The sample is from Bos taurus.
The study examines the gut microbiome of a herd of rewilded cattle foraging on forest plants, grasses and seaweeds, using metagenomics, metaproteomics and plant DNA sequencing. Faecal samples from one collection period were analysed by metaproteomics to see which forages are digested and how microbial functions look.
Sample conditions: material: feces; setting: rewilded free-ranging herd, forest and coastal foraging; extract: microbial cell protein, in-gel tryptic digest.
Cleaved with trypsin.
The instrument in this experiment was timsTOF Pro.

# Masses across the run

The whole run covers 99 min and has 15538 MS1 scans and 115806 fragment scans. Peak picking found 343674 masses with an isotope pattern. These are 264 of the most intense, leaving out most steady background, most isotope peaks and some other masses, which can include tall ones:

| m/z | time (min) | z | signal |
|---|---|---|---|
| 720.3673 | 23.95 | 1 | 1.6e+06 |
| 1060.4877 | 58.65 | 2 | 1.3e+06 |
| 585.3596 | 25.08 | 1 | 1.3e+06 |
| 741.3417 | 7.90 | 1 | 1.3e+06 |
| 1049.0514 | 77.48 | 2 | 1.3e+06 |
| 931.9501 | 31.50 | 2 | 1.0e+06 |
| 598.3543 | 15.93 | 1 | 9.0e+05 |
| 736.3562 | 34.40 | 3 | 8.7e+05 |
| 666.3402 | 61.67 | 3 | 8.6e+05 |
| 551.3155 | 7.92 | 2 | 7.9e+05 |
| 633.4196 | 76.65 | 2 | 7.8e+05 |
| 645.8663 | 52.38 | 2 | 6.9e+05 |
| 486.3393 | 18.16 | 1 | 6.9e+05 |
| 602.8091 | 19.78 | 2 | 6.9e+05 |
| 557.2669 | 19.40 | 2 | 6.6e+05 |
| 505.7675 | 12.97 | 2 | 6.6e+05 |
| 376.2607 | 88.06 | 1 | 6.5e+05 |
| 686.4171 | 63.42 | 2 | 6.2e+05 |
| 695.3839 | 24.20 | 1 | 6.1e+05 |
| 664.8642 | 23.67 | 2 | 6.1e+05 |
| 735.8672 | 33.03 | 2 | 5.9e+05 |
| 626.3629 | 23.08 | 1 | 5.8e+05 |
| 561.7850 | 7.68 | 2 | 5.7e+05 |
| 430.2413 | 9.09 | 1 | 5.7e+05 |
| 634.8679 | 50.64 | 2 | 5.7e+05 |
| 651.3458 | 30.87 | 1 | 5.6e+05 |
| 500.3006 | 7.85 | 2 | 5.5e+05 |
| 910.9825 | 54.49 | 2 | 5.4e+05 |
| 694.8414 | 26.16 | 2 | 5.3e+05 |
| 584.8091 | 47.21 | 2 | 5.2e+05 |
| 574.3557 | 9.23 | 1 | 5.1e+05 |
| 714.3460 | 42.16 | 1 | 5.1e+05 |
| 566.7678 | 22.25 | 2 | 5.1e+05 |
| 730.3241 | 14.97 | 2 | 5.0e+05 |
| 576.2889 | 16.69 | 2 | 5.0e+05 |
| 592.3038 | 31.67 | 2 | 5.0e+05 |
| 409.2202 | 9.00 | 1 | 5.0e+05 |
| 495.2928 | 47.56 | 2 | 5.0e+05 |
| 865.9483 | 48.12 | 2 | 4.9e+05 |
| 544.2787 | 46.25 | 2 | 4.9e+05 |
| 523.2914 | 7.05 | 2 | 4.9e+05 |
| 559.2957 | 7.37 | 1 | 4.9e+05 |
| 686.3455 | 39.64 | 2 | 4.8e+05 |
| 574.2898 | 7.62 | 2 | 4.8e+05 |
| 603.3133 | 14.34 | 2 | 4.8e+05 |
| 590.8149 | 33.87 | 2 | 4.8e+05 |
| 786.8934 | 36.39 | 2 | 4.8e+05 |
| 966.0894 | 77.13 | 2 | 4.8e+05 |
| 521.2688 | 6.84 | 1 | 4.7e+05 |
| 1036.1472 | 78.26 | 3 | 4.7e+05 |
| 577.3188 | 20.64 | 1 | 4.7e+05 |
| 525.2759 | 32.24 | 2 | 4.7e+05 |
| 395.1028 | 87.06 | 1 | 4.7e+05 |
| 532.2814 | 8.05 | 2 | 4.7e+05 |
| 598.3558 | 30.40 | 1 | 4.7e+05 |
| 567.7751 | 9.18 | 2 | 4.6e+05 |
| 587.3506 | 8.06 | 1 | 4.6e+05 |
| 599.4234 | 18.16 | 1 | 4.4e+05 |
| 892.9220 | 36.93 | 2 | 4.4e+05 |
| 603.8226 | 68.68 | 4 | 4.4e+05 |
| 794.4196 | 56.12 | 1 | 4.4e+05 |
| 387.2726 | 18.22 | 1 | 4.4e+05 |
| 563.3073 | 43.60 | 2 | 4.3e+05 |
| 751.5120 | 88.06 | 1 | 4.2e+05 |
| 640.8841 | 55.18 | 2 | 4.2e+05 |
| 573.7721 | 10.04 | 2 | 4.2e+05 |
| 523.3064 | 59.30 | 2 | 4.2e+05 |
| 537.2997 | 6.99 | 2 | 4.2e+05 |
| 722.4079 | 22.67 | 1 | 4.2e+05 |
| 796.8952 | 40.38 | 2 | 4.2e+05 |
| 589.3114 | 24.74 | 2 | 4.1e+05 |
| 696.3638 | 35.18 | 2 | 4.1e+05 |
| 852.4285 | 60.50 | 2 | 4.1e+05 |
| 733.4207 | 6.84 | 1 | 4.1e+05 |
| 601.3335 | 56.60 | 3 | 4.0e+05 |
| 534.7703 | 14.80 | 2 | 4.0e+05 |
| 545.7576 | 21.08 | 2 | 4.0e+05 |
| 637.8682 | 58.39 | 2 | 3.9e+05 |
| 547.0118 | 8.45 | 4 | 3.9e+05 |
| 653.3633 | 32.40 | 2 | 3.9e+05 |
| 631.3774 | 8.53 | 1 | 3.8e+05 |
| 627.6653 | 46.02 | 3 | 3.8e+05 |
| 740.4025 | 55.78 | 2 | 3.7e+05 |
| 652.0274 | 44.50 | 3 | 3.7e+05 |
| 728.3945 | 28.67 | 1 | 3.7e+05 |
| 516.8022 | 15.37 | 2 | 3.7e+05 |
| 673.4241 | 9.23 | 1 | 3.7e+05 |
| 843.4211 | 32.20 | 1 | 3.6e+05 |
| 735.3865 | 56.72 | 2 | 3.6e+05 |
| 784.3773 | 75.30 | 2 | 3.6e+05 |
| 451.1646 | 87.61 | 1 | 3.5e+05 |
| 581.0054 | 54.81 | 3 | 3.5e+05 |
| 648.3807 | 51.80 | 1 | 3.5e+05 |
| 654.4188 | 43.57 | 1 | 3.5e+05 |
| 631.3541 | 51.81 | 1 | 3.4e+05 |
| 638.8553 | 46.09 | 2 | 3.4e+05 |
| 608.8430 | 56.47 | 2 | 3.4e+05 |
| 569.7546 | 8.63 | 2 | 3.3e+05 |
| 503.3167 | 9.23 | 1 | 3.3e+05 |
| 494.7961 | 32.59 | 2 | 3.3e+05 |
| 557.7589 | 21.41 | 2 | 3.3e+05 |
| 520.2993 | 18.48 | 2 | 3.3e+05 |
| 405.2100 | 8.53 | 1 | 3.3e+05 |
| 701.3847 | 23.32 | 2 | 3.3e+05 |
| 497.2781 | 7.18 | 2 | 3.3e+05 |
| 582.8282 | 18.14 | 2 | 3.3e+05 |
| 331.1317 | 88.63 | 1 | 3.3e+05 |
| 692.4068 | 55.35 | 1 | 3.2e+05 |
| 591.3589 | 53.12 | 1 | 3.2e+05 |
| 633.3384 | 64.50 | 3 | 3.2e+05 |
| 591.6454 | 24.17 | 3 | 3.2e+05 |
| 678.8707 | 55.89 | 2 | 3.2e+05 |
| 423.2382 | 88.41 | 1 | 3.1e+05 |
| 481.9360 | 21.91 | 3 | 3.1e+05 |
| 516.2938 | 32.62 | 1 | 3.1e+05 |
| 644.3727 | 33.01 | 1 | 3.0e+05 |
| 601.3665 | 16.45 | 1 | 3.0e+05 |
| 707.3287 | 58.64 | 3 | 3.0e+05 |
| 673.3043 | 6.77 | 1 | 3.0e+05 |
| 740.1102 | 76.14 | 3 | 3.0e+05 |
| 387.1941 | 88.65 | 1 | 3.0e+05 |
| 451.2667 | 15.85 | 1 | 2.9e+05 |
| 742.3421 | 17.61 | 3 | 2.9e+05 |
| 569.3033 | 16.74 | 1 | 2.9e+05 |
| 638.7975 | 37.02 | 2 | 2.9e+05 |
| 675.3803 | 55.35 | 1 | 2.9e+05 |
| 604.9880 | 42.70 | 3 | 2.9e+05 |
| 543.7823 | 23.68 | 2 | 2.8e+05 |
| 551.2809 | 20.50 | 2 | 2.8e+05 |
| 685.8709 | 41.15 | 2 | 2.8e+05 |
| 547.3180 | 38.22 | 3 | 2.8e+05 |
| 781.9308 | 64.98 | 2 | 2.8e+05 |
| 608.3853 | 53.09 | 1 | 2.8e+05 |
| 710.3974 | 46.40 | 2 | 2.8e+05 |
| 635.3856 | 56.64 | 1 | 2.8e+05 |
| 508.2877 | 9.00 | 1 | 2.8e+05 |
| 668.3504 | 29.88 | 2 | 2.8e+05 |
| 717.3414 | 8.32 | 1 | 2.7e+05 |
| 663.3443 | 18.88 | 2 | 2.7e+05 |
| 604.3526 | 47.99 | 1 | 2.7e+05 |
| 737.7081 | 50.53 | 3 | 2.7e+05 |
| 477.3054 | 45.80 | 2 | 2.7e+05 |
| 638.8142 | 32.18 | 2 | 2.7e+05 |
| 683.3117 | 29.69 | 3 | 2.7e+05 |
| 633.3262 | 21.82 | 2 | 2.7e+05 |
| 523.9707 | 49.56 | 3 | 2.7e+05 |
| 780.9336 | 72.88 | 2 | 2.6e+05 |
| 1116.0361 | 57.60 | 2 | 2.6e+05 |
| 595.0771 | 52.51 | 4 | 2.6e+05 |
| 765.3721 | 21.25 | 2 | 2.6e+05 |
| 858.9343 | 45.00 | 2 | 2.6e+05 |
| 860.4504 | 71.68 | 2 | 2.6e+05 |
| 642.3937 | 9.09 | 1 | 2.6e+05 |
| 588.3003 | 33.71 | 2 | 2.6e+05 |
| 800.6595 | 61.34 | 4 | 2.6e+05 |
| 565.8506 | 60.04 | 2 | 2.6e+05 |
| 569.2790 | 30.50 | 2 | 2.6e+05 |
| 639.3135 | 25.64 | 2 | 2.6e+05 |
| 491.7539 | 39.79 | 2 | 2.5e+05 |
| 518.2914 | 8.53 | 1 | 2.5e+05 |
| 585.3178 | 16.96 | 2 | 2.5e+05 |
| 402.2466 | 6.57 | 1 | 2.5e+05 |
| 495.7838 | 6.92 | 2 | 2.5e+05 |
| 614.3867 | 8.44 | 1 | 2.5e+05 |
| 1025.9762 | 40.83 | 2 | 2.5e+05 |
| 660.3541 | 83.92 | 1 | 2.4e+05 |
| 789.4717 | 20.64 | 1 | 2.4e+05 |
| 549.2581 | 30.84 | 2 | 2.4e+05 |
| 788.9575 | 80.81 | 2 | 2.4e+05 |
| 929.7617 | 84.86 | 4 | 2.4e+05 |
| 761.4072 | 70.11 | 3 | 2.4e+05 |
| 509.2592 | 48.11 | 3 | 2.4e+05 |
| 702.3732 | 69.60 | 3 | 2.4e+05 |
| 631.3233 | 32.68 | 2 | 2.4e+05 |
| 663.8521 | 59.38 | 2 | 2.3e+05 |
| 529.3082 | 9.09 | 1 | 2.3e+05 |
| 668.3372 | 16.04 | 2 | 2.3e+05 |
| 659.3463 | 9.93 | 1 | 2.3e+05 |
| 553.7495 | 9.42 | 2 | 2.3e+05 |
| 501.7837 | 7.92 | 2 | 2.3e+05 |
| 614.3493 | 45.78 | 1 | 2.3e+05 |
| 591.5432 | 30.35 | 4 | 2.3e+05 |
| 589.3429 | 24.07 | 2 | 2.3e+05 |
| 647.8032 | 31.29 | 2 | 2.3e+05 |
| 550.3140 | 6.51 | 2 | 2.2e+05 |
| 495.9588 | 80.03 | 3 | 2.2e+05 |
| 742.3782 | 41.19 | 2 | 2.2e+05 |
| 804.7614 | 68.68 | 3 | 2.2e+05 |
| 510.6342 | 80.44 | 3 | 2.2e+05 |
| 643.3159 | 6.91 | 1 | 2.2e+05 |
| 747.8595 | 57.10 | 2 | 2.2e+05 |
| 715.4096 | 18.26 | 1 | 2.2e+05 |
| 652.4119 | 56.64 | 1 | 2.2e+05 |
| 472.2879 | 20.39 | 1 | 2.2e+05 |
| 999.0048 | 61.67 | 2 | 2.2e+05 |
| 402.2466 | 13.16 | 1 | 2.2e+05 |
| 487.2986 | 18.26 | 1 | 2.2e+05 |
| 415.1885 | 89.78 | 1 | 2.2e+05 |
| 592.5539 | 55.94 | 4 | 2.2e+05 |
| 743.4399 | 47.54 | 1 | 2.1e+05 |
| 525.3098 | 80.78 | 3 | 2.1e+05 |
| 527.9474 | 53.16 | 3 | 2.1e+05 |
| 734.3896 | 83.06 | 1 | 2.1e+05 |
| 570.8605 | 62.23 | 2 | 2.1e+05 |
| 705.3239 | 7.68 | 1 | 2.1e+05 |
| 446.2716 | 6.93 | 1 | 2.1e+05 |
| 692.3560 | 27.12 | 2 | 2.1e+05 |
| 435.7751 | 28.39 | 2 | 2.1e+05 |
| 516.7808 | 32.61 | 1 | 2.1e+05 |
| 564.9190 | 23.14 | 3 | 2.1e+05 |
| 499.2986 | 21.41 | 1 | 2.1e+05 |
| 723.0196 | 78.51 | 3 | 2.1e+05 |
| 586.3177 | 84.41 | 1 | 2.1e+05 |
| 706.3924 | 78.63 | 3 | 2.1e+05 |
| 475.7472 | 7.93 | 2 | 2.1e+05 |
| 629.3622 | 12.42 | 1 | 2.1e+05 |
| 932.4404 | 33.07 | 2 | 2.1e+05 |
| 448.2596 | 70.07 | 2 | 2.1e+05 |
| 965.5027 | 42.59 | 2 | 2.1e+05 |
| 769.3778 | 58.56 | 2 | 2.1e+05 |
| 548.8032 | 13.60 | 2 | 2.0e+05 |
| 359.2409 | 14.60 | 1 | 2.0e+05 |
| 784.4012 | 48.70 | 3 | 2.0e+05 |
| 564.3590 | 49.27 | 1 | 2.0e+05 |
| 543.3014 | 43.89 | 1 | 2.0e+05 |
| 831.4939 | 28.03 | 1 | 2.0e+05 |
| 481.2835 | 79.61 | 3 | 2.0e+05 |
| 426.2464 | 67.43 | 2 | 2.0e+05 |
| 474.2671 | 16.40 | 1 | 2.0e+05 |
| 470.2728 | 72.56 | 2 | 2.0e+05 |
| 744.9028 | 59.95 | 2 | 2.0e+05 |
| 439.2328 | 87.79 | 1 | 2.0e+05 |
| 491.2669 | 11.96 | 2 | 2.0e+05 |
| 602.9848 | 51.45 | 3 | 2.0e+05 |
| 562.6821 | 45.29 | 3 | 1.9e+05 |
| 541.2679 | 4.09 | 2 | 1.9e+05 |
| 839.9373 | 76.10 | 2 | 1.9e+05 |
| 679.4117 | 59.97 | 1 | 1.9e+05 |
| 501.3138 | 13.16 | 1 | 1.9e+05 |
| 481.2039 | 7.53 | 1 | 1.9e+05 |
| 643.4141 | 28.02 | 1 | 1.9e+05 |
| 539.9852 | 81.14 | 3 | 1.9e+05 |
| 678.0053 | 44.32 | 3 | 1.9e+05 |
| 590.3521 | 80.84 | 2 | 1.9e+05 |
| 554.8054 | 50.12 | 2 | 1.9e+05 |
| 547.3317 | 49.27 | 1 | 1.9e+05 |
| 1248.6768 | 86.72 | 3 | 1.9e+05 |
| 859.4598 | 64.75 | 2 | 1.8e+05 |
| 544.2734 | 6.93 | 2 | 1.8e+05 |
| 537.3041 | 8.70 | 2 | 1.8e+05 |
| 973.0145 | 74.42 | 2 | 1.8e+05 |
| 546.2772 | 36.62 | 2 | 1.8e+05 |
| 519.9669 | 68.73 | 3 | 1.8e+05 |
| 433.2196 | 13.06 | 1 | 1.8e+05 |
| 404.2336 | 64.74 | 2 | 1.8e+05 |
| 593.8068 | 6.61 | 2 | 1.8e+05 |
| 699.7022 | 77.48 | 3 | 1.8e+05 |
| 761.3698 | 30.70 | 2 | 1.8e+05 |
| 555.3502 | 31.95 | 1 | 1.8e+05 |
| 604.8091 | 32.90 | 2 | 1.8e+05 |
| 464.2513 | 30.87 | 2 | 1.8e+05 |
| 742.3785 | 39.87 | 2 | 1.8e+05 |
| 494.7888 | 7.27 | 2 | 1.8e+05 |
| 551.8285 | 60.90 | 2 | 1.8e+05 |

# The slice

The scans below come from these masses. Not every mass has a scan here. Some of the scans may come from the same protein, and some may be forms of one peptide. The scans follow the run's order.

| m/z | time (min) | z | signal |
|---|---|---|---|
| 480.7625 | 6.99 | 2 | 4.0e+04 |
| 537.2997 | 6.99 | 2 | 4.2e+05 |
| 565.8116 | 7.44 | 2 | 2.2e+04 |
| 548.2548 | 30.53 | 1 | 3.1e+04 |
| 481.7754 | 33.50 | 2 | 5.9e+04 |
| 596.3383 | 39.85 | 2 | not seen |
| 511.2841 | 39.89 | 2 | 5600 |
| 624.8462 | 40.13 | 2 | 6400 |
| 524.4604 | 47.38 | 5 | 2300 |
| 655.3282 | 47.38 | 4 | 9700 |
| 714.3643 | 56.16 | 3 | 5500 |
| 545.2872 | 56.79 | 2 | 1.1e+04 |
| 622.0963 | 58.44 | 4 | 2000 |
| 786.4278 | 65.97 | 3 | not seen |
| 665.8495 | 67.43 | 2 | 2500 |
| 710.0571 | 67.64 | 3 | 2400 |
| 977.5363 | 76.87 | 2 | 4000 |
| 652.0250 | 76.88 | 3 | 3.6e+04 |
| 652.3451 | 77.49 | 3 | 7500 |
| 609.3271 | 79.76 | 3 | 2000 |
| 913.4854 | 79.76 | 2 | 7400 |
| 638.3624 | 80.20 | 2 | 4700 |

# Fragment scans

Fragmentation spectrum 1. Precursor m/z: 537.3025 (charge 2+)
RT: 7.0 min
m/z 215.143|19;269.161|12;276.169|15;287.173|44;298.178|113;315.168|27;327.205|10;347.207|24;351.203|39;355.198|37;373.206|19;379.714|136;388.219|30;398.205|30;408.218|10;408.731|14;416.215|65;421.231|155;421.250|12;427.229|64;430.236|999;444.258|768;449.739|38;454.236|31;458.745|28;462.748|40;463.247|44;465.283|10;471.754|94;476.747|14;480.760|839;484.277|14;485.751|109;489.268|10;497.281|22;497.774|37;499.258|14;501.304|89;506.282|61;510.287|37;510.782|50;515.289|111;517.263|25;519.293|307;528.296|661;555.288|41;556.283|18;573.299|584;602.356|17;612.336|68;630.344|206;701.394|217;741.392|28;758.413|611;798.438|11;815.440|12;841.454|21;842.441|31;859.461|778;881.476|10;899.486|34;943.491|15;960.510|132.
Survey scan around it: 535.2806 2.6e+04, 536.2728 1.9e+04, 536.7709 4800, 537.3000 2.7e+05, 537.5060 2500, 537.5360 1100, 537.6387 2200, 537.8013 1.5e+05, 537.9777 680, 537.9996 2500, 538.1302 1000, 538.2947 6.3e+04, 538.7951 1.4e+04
Marked peaks:
mz,ion
276.17,y2
347.21,y3
444.26,y4
573.30,y5
701.39,y6
351.20,y6²⁺
758.41,y7
379.71,y7²⁺
859.46,y8
430.24,y8²⁺
960.51,y9
480.76,y9²⁺
215.14,b2
373.21,b4
501.30,b5
630.34,b6
798.44,b8
899.49,b9
427.23,y4-NH3
555.29,y5-H2O
556.28,y5-NH3
741.39,y7-NH3
841.45,y8-H2O
842.44,y8-NH3
421.23,y8-H2O²⁺
943.49,y9-NH3
471.75,y9-H2O²⁺
298.18,b3-H2O
355.20,b4-H2O
484.28,b5-NH3
612.34,b6-H2O
881.48,b9-H2O
528.30,prec-H2O²⁺
269.16,int(TGK-H2O)
287.17,int(TGK)
315.17,int(GKE)
388.22,int(TTGK)
416.22,int(TGKE)
Potential peptides:
- LTTGKEPATR [0.99]

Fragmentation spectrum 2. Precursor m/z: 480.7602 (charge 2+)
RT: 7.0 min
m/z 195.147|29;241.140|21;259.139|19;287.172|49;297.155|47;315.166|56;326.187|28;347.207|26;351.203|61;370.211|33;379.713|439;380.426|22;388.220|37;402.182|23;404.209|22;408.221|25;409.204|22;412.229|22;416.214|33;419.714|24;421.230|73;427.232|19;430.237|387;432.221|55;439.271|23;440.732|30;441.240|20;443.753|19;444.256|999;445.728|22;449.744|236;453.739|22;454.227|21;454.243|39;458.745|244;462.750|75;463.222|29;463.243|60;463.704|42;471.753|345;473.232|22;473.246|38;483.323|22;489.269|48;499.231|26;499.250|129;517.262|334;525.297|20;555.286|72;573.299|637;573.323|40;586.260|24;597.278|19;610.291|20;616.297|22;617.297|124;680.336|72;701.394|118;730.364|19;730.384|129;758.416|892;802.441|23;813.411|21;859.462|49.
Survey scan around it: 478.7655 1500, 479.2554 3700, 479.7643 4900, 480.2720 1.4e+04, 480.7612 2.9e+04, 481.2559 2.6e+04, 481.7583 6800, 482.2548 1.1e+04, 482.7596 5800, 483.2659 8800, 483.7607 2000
Relative to scan 1, the neutral mass is about 113.08 Da lighter. The two peak together, so the shorter may have broken off the longer in the ion source. The peaks in common include that scan's y4, y5, y6, y6²⁺, y7, y7²⁺, y8 and y8²⁺. Shifted by that mass: scan 1's b5 to 388.22 (b4 here), b6 to 517.26 (b5 here).
Marked peaks:
mz,ion
347.21,y3
444.26,y4
573.30,y5
701.39,y6
351.20,y6²⁺
758.42,y7
379.71,y7²⁺
859.46,y8
430.24,y8²⁺
388.22,b4
517.26,b5
259.14,b5²⁺
427.23,y4-NH3
555.29,y5-H2O
421.23,y8-H2O²⁺
370.21,b4-H2O
499.25,b5-H2O
489.27,a5
471.75,prec-H2O²⁺
287.17,int(TGK)
297.16,int(GKE-H2O)
315.17,int(GKE)
416.21,int(TGKE)
Potential peptides:
- TTGKEPATR [0.99]

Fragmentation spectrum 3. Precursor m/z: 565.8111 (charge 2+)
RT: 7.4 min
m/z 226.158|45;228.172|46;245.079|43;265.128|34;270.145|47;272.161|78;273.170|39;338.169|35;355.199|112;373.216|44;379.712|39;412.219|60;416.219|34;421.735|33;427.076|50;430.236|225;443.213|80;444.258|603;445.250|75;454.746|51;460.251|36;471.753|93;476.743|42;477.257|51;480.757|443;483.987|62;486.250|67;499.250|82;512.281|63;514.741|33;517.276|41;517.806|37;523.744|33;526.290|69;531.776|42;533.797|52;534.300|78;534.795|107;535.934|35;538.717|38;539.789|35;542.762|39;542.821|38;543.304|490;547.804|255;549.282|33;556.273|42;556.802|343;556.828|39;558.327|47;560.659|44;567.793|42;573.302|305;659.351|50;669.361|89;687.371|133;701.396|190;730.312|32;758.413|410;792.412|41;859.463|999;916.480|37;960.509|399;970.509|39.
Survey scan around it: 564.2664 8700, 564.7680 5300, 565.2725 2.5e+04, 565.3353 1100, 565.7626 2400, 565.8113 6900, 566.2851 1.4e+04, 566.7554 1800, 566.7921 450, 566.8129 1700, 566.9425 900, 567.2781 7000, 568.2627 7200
Against scan 1, this peptide measures about 57.02 Da heavier. Shared peaks include scan 1's y4, y5, y6, y7, y7²⁺, y8, y9 and y9²⁺. Shifted by that mass: that scan's b2 to 272.16, b5 to 558.33, b6 to 687.37.
Marked peaks:
mz,ion
444.26,y4
573.30,y5
701.40,y6
758.41,y7
379.71,y7²⁺
859.46,y8
960.51,y9
480.76,y9²⁺
272.16,b2
430.24,b4
558.33,b5
687.37,b6
556.27,y5-NH3
471.75,y9-H2O²⁺
355.20,b3-H2O
412.22,b4-H2O
669.36,b6-H2O
556.80,prec-H2O²⁺
270.15,int(PAT)
Potential peptides:
- (cam)-LTTGKEPATR [0.80]
- something unlisted [0.20]

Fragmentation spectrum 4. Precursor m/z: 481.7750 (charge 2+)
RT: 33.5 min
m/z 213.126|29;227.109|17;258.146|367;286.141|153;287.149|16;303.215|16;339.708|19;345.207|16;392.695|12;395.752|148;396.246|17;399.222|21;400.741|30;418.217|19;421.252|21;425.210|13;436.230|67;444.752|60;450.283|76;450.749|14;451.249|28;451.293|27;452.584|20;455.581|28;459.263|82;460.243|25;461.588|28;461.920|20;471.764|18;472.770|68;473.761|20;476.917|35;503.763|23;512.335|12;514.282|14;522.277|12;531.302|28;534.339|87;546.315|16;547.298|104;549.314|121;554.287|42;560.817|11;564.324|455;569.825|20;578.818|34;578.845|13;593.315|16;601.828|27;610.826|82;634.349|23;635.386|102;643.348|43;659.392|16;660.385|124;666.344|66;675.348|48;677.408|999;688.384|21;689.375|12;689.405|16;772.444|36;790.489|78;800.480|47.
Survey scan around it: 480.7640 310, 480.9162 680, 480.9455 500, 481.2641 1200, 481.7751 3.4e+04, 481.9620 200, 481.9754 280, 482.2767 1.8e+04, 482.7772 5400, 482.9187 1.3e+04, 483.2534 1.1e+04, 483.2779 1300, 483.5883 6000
Marked peaks:
mz,ion
303.22,y2
450.28,y3
564.32,y4
677.41,y5
790.49,y6
395.75,y6²⁺
286.14,b3
399.22,b4
546.32,y4-H2O
547.30,y4-NH3
660.39,y5-NH3
444.75,y7-NH3²⁺
258.15,a3
472.77,prec-H2O²⁺
418.22,int(NFR)
531.30,int(LNFR)
Potential peptides:
- GDLLNFRK [0.99]

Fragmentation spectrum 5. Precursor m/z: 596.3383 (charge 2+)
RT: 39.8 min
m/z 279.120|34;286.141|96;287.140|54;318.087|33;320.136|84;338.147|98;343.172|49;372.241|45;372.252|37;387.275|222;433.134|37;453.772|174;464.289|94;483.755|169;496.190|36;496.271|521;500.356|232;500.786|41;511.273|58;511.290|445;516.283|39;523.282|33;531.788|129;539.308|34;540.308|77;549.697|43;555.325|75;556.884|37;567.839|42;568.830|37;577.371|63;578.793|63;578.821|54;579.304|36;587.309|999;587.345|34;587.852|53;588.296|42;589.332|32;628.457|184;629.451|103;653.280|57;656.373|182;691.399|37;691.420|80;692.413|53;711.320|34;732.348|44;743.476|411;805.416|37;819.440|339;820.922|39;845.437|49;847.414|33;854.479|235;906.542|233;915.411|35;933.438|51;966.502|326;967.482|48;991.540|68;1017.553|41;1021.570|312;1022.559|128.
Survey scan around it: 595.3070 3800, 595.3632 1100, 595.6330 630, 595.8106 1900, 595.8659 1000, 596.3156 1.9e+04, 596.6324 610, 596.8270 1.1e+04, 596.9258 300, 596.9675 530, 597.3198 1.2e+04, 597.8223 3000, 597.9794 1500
Marked peaks:
mz,ion
387.28,y3
500.36,y4
628.46,y5
743.48,y6
372.24,y6²⁺
906.54,y7
453.77,y7²⁺
1021.57,y8
511.29,y8²⁺
567.84,y9²⁺
286.14,b3
805.42,b7
1017.55,b9
338.15,b6-NH3²⁺
587.35,prec-H2O²⁺
Potential peptides:
- GIDYDKLIVR [0.99]
Likely co-fragmented peptide: ILFYTGLTHK [z=2] - y5 555.33, y6 656.37, y7 819.44, y8 966.50

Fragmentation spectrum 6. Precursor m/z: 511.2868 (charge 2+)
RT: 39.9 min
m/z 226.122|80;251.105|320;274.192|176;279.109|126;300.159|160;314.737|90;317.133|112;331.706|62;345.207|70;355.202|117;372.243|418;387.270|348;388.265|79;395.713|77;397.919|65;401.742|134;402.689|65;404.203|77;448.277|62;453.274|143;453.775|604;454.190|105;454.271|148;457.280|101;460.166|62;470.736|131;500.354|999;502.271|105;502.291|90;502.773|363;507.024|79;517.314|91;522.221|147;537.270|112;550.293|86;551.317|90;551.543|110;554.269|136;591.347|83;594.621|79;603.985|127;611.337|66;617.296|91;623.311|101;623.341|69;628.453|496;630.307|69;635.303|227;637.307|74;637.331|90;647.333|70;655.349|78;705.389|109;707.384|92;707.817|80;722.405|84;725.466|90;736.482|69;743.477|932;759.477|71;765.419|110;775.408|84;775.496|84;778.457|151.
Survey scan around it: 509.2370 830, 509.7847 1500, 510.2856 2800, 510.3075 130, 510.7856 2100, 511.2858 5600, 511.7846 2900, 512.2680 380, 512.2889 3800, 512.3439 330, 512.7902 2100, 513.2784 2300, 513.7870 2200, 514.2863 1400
Against scan 5, the neutral mass is about 170.10 Da lighter. The peaks in common include scan 5's y3, y4, y5, y6, y6²⁺ and y7²⁺. Moved by the same mass: scan 5's b7 to 635.30 (b5 here).
Marked peaks:
mz,ion
274.19,y2
387.27,y3
500.35,y4
628.45,y5
743.48,y6
372.24,y6²⁺
453.78,y7²⁺
522.22,b4
635.30,b5
725.47,y6-H2O
617.30,b5-H2O
251.11,a2
502.29,prec-H2O²⁺
502.77,prec-NH3²⁺
Potential peptides:
- DYDKLIVR [0.99]

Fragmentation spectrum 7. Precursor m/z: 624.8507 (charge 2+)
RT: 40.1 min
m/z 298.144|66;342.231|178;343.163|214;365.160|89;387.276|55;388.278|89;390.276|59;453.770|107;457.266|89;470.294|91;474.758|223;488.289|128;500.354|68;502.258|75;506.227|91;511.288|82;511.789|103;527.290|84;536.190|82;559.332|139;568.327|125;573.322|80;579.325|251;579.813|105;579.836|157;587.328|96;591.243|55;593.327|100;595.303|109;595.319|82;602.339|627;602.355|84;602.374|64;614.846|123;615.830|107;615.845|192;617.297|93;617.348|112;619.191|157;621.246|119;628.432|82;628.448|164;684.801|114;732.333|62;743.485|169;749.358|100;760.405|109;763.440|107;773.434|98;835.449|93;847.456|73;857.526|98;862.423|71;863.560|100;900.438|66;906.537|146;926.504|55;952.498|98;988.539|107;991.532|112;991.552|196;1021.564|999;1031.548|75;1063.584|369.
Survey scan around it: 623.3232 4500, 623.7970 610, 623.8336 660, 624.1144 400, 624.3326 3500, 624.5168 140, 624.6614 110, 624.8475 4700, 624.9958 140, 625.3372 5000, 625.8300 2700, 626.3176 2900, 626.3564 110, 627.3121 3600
Relative to scan 5, the neutral mass is about 57.02 Da heavier. Shared peaks include that scan's y3, y4, y5, y6, y7, y7²⁺, y8 and y8²⁺. Moved by the same mass: scan 5's b3 to 343.16, b7 to 862.42.
Marked peaks:
mz,ion
387.28,y3
500.35,y4
628.45,y5
743.49,y6
906.54,y7
453.77,y7²⁺
1021.56,y8
511.29,y8²⁺
343.16,b3
506.23,b4
621.25,b5
749.36,b6
862.42,b7
732.33,b6-NH3
615.85,prec-H2O²⁺
470.29,int(DKLI)
511.79,y8²⁺ iso1
Potential peptides:
- (cam)-GIDYDKLIVR [0.65]
- something unlisted [0.35]

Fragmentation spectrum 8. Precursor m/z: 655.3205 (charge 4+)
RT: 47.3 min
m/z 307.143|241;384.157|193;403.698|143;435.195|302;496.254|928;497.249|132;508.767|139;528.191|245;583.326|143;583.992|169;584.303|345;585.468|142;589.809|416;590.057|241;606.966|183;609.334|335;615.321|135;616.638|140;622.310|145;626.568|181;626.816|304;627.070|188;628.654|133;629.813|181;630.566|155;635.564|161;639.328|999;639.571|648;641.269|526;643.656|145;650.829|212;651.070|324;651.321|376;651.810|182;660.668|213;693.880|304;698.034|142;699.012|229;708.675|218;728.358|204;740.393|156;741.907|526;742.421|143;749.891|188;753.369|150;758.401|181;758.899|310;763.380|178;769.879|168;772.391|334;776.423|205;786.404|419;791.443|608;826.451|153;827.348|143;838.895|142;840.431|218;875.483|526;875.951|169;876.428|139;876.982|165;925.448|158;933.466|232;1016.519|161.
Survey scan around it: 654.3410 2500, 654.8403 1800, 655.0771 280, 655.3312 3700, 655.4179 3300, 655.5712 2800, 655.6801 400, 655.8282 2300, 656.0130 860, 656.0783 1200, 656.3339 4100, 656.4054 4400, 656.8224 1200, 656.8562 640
Marked peaks:
mz,ion
496.25,y4
609.33,y5
772.39,y6
1016.52,y8
508.77,y8²⁺
693.88,y11²⁺
758.40,y12²⁺
622.31,y15³⁺
740.39,y18³⁺
589.81,y19⁴⁺
626.57,y20⁴⁺
528.19,b4
641.27,b5
435.20,b7²⁺
749.89,y12-NH3²⁺
650.83,prec-H2O⁴⁺
651.07,prec-NH3⁴⁺
590.06,y19⁴⁺ iso1
626.82,y20⁴⁺ iso1
627.07,y20⁴⁺ iso2
651.32,prec-NH3⁴⁺ iso1
758.90,y12²⁺ iso1
Potential peptides:
- DM(ox)HQILDAYENKKPFYLYTGR [0.99]

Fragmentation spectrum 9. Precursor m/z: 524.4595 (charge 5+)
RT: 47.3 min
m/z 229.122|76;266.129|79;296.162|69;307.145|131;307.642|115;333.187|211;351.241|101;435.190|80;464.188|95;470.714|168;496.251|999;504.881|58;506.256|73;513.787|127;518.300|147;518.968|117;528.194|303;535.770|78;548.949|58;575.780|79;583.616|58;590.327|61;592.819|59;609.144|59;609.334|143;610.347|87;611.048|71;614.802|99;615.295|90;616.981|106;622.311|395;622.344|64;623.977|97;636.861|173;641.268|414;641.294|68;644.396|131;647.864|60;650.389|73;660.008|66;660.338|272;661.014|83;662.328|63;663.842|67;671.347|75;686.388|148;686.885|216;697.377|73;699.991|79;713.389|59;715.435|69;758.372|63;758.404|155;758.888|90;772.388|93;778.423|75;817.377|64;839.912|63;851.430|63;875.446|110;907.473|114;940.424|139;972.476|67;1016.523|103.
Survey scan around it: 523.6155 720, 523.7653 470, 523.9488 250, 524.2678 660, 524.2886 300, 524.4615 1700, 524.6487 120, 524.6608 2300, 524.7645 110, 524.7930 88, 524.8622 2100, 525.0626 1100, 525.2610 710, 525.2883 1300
The same neutral mass as scan 8, at another charge and at about the same time. Recurring here: that scan's b5, b7²⁺, y4, y5, y6, y8, y12²⁺ and y15³⁺.
Marked peaks:
mz,ion
333.19,y3
496.25,y4
609.33,y5
772.39,y6
1016.52,y8
636.86,y10²⁺
758.40,y12²⁺
875.45,y14²⁺
622.31,y15³⁺
660.01,y16³⁺
528.19,b4
641.27,b5
435.19,b7²⁺
940.42,b8
470.71,b8²⁺
296.16,y5-H2O²⁺
464.19,b4-CH4SO
Potential peptides:
- DM(ox)HQILDAYENKKPFYLYTGR [0.99]

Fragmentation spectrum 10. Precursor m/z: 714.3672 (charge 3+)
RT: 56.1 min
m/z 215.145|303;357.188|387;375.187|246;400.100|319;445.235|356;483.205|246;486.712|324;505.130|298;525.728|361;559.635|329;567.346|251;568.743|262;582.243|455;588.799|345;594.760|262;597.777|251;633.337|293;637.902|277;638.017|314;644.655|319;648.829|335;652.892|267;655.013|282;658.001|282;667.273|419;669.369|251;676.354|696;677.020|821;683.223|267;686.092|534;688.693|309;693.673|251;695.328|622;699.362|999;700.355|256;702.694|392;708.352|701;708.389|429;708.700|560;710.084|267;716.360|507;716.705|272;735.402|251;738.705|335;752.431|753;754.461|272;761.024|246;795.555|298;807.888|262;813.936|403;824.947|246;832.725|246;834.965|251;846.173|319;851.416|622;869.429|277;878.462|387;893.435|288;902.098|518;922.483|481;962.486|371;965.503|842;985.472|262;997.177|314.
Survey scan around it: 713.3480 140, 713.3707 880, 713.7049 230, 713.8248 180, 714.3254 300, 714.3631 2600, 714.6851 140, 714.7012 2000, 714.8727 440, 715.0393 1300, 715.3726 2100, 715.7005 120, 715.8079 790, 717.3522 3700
Marked peaks:
mz,ion
752.43,y6
813.94,y14²⁺
878.46,y15²⁺
965.50,y17²⁺
582.24,b11²⁺
695.33,b13²⁺
735.40,y6-NH3
708.35,prec-H2O³⁺
708.70,prec-NH3³⁺
Potential peptides:
- (cam)-GPSSEAM(ox)HVGHLIPFIFTK [0.30]
- something unlisted [0.70]

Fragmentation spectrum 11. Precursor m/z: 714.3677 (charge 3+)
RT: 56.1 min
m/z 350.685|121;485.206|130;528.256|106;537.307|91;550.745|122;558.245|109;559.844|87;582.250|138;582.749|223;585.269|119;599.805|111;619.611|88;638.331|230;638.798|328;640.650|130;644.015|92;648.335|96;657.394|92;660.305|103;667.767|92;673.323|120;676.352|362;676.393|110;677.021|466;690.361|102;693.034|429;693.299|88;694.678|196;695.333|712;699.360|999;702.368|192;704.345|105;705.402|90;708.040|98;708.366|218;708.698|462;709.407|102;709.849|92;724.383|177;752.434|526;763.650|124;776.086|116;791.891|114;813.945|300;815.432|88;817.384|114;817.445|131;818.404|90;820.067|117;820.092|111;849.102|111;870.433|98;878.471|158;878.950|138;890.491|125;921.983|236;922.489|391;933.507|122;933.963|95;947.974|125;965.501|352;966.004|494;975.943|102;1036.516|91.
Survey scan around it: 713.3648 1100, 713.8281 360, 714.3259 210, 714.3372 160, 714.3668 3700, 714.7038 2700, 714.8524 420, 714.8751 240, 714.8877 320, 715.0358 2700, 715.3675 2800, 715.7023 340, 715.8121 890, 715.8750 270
Marked peaks:
mz,ion
752.43,y6
813.95,y14²⁺
878.47,y15²⁺
921.98,y16²⁺
965.50,y17²⁺
676.35,y18³⁺
485.21,b9²⁺
582.25,b11²⁺
638.80,b12²⁺
695.33,b13²⁺
817.38,b15²⁺
693.03,prec-CH4SO³⁺
708.37,prec-H2O³⁺
708.70,prec-NH3³⁺
922.49,y16²⁺ iso1
966.00,y17²⁺ iso1
Potential peptides:
- (cam)-GPSSEAM(ox)HVGHLIPFIFTK [0.50]
- something unlisted [0.50]

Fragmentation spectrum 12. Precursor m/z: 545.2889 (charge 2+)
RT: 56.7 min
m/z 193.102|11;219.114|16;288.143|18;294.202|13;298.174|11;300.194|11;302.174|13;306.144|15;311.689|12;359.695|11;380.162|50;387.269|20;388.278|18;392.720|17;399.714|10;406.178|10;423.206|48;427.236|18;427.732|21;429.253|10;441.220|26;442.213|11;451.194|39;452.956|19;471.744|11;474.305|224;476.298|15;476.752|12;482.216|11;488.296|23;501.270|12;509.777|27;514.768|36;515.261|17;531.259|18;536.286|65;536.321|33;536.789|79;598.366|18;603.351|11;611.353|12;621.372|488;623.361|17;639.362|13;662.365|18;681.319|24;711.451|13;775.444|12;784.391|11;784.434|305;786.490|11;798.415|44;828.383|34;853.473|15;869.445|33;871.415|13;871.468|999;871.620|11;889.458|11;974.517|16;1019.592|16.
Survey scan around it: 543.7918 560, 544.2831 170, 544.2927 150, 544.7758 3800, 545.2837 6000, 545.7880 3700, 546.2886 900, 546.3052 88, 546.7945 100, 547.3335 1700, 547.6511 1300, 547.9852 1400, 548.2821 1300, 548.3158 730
Marked peaks: nothing assigned
Potential peptides: unassigned

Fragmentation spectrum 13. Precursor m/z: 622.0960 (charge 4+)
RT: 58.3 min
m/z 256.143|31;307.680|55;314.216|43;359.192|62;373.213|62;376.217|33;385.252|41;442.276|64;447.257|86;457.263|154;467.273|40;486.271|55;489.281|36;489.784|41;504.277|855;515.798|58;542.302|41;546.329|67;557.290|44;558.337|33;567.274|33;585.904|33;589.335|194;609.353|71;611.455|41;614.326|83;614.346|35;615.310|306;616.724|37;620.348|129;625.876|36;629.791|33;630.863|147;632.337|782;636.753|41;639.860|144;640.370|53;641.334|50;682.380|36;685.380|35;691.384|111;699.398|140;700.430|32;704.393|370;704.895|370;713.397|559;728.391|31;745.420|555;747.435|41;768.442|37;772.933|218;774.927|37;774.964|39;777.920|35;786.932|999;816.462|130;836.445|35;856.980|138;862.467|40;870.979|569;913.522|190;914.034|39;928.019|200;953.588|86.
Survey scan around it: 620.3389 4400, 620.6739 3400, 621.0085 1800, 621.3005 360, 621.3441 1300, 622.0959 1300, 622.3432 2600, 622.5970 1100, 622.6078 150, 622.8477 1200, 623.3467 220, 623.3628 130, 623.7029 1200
Marked peaks:
mz,ion
376.22,y3
447.26,y4
504.28,y5
632.34,y6
745.42,y7
373.21,y7²⁺
816.46,y8
913.52,y9
457.26,y9²⁺
953.59,b9
589.34,b11²⁺
639.86,b12²⁺
713.40,b13²⁺
786.93,b14²⁺
870.98,b16²⁺
359.19,y3-NH3
486.27,y5-H2O
614.33,y6-H2O
615.31,y6-NH3
728.39,y7-NH3
542.30,b5-NH3
630.86,b12-H2O²⁺
704.39,b13-H2O²⁺
704.90,b13-NH3²⁺
777.92,b14-H2O²⁺
862.47,b16-NH3²⁺
Potential peptides:
- IGYPKPALLHSTFFPALQGAQTK [0.99]

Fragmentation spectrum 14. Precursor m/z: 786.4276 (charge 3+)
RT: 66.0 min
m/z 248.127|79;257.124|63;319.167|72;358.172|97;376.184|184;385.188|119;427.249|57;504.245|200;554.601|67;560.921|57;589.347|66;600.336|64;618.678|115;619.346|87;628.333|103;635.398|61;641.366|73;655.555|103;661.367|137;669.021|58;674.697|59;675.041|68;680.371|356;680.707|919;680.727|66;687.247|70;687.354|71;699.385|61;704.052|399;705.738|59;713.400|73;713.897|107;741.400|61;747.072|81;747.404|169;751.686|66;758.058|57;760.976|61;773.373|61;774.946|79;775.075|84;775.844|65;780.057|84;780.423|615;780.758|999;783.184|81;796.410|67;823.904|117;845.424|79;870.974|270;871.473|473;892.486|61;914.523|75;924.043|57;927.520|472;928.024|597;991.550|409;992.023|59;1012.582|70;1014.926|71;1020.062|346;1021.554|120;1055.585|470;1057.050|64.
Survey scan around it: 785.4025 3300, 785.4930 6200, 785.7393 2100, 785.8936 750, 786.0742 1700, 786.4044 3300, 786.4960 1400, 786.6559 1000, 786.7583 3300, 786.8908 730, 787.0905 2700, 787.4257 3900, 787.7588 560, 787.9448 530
Against scan 13, the neutral mass is about 128.09 Da lighter. Recurring here: scan 13's b11²⁺, b13²⁺ and b16²⁺. Moved by the same mass: that scan's y3 to 248.13 (y2 here), y4 to 319.17 (y3 here), y5 to 376.18 (y4 here), y6 to 504.25 (y5 here).
Marked peaks:
mz,ion
248.13,y2
319.17,y3
376.18,y4
504.25,y5
589.35,b11²⁺
713.40,b13²⁺
870.97,b16²⁺
927.52,b17²⁺
991.55,b18²⁺
1020.06,b19²⁺
1055.59,b20²⁺
358.17,y4-H2O
780.42,prec-H2O³⁺
780.76,prec-NH3³⁺
257.12,int(QGA)
385.19,int(QGAQ)
713.90,b13²⁺ iso1
871.47,b16²⁺ iso1
928.02,b17²⁺ iso1
Potential peptides:
- IGYPKPALLHSTFFPALQGAQT [0.90]

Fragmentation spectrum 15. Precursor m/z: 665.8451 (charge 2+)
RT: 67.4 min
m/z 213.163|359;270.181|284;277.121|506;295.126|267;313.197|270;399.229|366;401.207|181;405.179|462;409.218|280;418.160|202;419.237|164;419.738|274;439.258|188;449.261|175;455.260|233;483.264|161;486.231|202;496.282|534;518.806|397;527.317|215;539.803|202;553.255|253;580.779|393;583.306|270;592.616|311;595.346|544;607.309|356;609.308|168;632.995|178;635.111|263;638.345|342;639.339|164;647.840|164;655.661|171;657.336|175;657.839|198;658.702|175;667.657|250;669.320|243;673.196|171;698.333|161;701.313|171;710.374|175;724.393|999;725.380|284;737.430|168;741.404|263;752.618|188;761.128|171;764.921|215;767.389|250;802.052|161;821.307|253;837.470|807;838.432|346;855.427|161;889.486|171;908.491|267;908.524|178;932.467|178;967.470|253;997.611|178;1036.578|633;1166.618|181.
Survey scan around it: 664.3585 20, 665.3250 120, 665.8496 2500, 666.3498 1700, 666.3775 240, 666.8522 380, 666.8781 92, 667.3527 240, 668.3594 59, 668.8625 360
Marked peaks:
mz,ion
295.13,y2
607.31,y5
932.47,y8
270.18,b3
399.23,b4
496.28,b5
595.35,b6
724.39,b7
837.47,b8
908.52,b9
1036.58,b10
277.12,y2-H2O
405.18,y3-H2O
657.34,prec-NH3²⁺
439.26,int(PVEL)
657.84,prec-NH3²⁺ iso1
Potential peptides:
- VVAEPVELAQEF [0.99]

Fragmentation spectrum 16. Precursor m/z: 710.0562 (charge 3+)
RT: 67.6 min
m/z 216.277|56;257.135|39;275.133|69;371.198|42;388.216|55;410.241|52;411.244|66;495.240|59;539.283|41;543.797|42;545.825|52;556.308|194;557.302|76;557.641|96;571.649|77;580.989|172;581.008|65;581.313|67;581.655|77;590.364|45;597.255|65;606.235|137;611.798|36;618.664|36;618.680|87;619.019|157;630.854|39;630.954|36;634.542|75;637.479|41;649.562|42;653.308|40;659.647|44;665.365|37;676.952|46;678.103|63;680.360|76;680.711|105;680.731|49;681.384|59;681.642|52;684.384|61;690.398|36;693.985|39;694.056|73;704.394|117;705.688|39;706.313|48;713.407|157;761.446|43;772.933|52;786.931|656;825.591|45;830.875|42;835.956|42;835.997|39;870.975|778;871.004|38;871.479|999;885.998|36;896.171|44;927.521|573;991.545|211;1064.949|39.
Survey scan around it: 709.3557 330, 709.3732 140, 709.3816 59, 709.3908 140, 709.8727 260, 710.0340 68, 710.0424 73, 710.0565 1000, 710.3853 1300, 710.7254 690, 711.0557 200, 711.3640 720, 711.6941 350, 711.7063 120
Compared with scan 14, the neutral mass is about 229.11 Da lighter. Recurring here: scan 14's b13²⁺, b16²⁺, b17²⁺ and b18²⁺. Shifted by that mass: that scan's y5 to 275.13 (y3 here).
Marked peaks:
mz,ion
275.13,y3
388.22,y4
556.31,y6
545.83,b10²⁺
713.41,b13²⁺
786.93,b14²⁺
870.98,b16²⁺
927.52,b17²⁺
991.55,b18²⁺
371.20,y4-NH3
539.28,y6-NH3
630.85,b12-H2O²⁺
704.39,prec-NH3³⁺
410.24,int(PALQ)
871.48,b16²⁺ iso1
Potential peptides:
- IGYPKPALLHSTFFPALQGA [0.90]

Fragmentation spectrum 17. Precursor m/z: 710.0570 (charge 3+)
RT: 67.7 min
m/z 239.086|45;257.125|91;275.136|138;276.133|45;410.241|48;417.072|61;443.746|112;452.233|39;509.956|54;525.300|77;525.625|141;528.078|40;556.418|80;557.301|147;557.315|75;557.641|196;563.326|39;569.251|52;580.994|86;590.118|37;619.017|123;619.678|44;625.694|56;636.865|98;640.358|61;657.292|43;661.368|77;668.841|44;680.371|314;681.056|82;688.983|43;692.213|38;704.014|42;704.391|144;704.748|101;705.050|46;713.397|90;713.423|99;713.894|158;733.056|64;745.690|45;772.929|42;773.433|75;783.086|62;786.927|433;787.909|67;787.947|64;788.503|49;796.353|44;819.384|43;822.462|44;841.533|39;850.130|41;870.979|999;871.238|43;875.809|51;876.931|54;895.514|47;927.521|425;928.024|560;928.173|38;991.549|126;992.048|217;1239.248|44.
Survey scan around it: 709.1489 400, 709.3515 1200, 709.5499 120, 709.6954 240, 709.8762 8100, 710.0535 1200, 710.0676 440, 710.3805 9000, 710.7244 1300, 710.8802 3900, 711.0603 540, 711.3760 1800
The same precursor as scan 16 and at about the same time. Recurring here: that scan's b13²⁺, b14²⁺, b16²⁺, b17²⁺, b18²⁺ and y3.
Marked peaks:
mz,ion
275.14,y3
713.40,b13²⁺
786.93,b14²⁺
870.98,b16²⁺
927.52,b17²⁺
991.55,b18²⁺
257.13,y3-H2O
410.24,int(PALQ)
928.02,b17²⁺ iso1
992.05,b18²⁺ iso1
Potential peptides:
- IGYPKPALLHSTFFPALQGA [0.75]
- something unlisted [0.25]

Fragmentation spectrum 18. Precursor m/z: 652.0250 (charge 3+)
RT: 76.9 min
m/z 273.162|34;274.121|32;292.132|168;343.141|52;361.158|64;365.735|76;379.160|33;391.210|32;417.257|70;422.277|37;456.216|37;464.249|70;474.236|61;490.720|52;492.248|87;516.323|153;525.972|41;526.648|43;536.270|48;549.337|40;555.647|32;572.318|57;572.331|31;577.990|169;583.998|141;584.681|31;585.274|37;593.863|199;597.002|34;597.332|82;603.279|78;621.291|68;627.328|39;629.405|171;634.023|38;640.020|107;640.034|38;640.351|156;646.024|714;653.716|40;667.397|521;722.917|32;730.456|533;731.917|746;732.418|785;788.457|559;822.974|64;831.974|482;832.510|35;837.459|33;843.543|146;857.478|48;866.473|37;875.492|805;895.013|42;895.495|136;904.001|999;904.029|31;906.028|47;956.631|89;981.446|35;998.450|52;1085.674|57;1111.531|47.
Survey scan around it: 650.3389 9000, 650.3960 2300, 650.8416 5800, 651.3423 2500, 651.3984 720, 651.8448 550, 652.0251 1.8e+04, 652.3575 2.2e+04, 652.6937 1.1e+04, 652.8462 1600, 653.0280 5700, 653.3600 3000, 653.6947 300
Marked peaks:
mz,ion
417.26,y3
516.32,y4
629.41,y5
730.46,y6
365.74,y6²⁺
843.54,y7
422.28,y7²⁺
956.63,y8
1085.67,y9
593.86,y10²⁺
667.40,y11²⁺
731.92,y12²⁺
788.46,y13²⁺
831.97,y14²⁺
875.49,y15²⁺
584.00,y15³⁺
904.00,y16²⁺
292.13,b3
379.16,b4
492.25,b5
621.29,b6
998.45,b9
1111.53,b10
722.92,y12-H2O²⁺
822.97,y14-H2O²⁺
866.47,y15-H2O²⁺
895.01,y16-H2O²⁺
274.12,b3-H2O
474.24,b5-H2O
603.28,b6-H2O
895.50,b16-H2O²⁺
464.25,a5
646.02,prec-H2O³⁺
732.42,y12²⁺ iso1
Potential peptides:
- FGSSLEFTELLTLVNRK [0.99]

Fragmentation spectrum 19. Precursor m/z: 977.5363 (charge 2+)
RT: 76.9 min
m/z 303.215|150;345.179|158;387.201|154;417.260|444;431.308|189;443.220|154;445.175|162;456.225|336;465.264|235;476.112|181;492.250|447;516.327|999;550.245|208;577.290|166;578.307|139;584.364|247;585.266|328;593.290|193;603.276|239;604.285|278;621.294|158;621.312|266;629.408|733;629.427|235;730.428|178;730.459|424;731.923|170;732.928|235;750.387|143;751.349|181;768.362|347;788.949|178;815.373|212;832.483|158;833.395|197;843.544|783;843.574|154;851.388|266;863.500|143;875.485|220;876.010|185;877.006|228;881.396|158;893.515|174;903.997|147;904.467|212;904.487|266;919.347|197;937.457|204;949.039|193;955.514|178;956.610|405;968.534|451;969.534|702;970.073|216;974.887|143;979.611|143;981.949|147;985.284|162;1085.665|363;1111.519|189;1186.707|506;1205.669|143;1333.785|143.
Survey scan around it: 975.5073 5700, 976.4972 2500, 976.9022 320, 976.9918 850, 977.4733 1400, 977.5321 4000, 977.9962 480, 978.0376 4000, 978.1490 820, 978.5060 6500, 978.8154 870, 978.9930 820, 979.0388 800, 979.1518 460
Same neutral mass as scan 18, at another charge and at about the same time. The peaks in common include scan 18's y5, y6, y7, y8, y9, y12²⁺, y15²⁺ and y16²⁺.
Marked peaks:
mz,ion
303.22,y2
417.26,y3
516.33,y4
629.41,y5
730.46,y6
843.54,y7
956.61,y8
1085.67,y9
1186.71,y10
1333.79,y11
731.92,y12²⁺
875.49,y15²⁺
904.00,y16²⁺
492.25,b5
621.29,b6
768.36,b7
1111.52,b10
904.49,b16²⁺
603.28,b6-H2O
851.39,b8-H2O
968.53,prec-H2O²⁺
345.18,int(GSSL)
Potential peptides:
- FGSSLEFTELLTLVNRK [0.99]

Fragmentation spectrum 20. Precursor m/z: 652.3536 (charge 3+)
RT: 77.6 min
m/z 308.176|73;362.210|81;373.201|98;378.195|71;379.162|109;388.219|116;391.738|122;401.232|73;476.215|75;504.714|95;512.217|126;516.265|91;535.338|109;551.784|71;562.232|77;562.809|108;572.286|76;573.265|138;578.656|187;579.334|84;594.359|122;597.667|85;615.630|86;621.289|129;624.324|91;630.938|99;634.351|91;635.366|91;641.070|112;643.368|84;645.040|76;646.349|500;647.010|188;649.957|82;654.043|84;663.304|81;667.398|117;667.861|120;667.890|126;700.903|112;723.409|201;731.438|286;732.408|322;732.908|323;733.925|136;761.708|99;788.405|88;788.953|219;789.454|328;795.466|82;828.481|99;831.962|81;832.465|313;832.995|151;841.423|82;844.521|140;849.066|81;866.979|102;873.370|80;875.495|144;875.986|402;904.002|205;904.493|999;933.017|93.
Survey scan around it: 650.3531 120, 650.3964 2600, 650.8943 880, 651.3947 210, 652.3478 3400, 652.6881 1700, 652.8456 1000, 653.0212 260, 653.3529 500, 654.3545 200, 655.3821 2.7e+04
Compared with scan 19, the neutral mass is about 0.98 Da heavier. Shared peaks include scan 19's b6. Shifted by that mass, divided by the ion's charge: scan 19's y6 to 731.44, y7 to 844.52, y12²⁺ to 732.41, y15²⁺ to 875.99, y16²⁺ to 904.49.
Marked peaks:
mz,ion
731.44,y6
844.52,y7
594.36,y10²⁺
667.89,y11²⁺
732.41,y12²⁺
788.95,y13²⁺
832.47,y14²⁺
875.99,y15²⁺
904.49,y16²⁺
379.16,b4
621.29,b6
723.41,y12-H2O²⁺
866.98,y15-H2O²⁺
646.35,prec-H2O³⁺
732.91,y12²⁺ iso1
789.45,y13²⁺ iso1
Potential peptides:
- FGSSLEFTELLTLVN(deam)RK [0.90]

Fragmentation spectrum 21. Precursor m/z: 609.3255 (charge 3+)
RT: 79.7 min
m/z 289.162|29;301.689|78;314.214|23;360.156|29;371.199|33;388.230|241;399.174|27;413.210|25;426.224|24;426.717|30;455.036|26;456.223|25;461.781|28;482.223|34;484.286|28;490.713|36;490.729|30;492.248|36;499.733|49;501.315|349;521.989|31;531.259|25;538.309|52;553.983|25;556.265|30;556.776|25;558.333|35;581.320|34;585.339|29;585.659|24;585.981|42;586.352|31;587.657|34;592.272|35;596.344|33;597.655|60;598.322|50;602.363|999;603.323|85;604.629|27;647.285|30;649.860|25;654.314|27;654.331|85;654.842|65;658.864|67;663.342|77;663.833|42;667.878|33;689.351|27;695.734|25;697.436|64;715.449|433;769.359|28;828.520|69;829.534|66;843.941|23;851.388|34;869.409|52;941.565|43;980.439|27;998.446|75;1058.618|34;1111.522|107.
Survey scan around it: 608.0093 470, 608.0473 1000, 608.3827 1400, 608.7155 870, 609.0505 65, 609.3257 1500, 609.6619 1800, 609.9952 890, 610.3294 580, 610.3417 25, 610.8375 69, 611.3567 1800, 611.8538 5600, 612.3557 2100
Against scan 18, this peptide measures about 128.10 Da lighter. The peaks in common include scan 18's b5, b9 and b10. Moved by the same mass, divided by the ion's charge: that scan's y3 to 289.16 (y2 here), y4 to 388.23 (y3 here), y5 to 501.32 (y4 here), y6 to 602.36 (y5 here), y6²⁺ to 301.69 (y5²⁺ here).
Marked peaks:
mz,ion
289.16,y2
388.23,y3
501.32,y4
602.36,y5
301.69,y5²⁺
715.45,y6
828.52,y7
1058.62,y9
667.88,y11²⁺
492.25,b5
869.41,b8
998.45,b9
1111.52,b10
371.20,y3-NH3
484.29,y4-NH3
585.34,y5-NH3
697.44,y6-H2O
658.86,y11-H2O²⁺
851.39,b8-H2O
980.44,b9-H2O
603.32,prec-H2O³⁺
Potential peptides:
- FGSSLEFTELLTLVNR [0.99]

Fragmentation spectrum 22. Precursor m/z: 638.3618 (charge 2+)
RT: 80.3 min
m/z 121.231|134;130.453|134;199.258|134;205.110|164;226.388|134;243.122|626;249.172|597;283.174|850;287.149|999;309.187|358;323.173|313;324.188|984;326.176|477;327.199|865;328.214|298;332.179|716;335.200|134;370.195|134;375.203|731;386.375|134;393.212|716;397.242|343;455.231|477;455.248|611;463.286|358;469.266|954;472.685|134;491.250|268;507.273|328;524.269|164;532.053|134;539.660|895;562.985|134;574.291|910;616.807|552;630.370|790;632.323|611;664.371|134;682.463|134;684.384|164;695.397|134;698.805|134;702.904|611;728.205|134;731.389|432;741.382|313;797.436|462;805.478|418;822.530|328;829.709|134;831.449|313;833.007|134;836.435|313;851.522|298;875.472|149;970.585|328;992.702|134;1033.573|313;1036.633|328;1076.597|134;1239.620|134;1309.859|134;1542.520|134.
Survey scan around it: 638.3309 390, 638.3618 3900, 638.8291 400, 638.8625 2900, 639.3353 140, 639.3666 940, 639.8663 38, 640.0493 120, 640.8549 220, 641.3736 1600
Marked peaks: nothing assigned
Potential peptides: none found

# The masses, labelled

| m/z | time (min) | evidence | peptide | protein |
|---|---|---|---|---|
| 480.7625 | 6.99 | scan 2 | TTGKEPATR | PLA2G2A |
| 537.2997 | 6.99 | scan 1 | LTTGKEPATR | PLA2G2A |
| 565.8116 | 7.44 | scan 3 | (cam)-LTTGKEPATR (uncertain) | PLA2G2A, if the peptide is right |
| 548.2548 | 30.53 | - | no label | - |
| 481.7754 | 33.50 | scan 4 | GDLLNFRK | PLA2G2A |
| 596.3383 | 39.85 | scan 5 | GIDYDKLIVR | WARS1 |
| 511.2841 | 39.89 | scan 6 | DYDKLIVR | WARS1 |
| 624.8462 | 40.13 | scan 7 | (cam)-GIDYDKLIVR (uncertain) | WARS1, if the peptide is right |
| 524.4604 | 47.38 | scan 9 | DM(ox)HQILDAYENKKPFYLYTGR | WARS1 |
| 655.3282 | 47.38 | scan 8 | DM(ox)HQILDAYENKKPFYLYTGR | WARS1 |
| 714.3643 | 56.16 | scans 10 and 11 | (cam)-GPSSEAM(ox)HVGHLIPFIFTK (uncertain) | WARS1, if the peptide is right |
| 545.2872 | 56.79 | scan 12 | no label | - |
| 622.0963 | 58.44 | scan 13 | IGYPKPALLHSTFFPALQGAQTK | WARS1 |
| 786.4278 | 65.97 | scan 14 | IGYPKPALLHSTFFPALQGAQT | WARS1 |
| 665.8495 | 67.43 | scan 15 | VVAEPVELAQEF | NDUFS3 |
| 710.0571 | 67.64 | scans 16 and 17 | IGYPKPALLHSTFFPALQGA | WARS1 |
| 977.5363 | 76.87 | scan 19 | FGSSLEFTELLTLVNRK | CASP6 |
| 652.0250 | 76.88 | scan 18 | FGSSLEFTELLTLVNRK | CASP6 |
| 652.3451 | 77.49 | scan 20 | FGSSLEFTELLTLVN(deam)RK | CASP6 |
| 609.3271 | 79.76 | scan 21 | FGSSLEFTELLTLVNR | CASP6 |
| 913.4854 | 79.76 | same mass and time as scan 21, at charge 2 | FGSSLEFTELLTLVNR | CASP6 |
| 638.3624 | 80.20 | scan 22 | no label | - |

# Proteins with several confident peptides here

- Scans 1, 2 and 4: 3 peptides of Phospholipase A2, membrane associated (PLA2G2A, Q56JZ2). These scans cover residues 20-27 and 31-40 of its 144 residues. Scan 3 may belong here too.
- Scans 5, 6, 8, 9, 13, 14 and 16: 6 peptides of Tryptophan--tRNA ligase, cytoplasmic (WARS1, P17248). These scans cover residues 102-111, 147-167 and 332-354 of its 476 residues. Scans 7, 10, 11 and 17 may belong here too.
- Scans 18, 19, 20 and 21: 2 peptides of Caspase-6 (CASP6, Q3T0P5). These scans cover residues 239-255 of its 293 residues.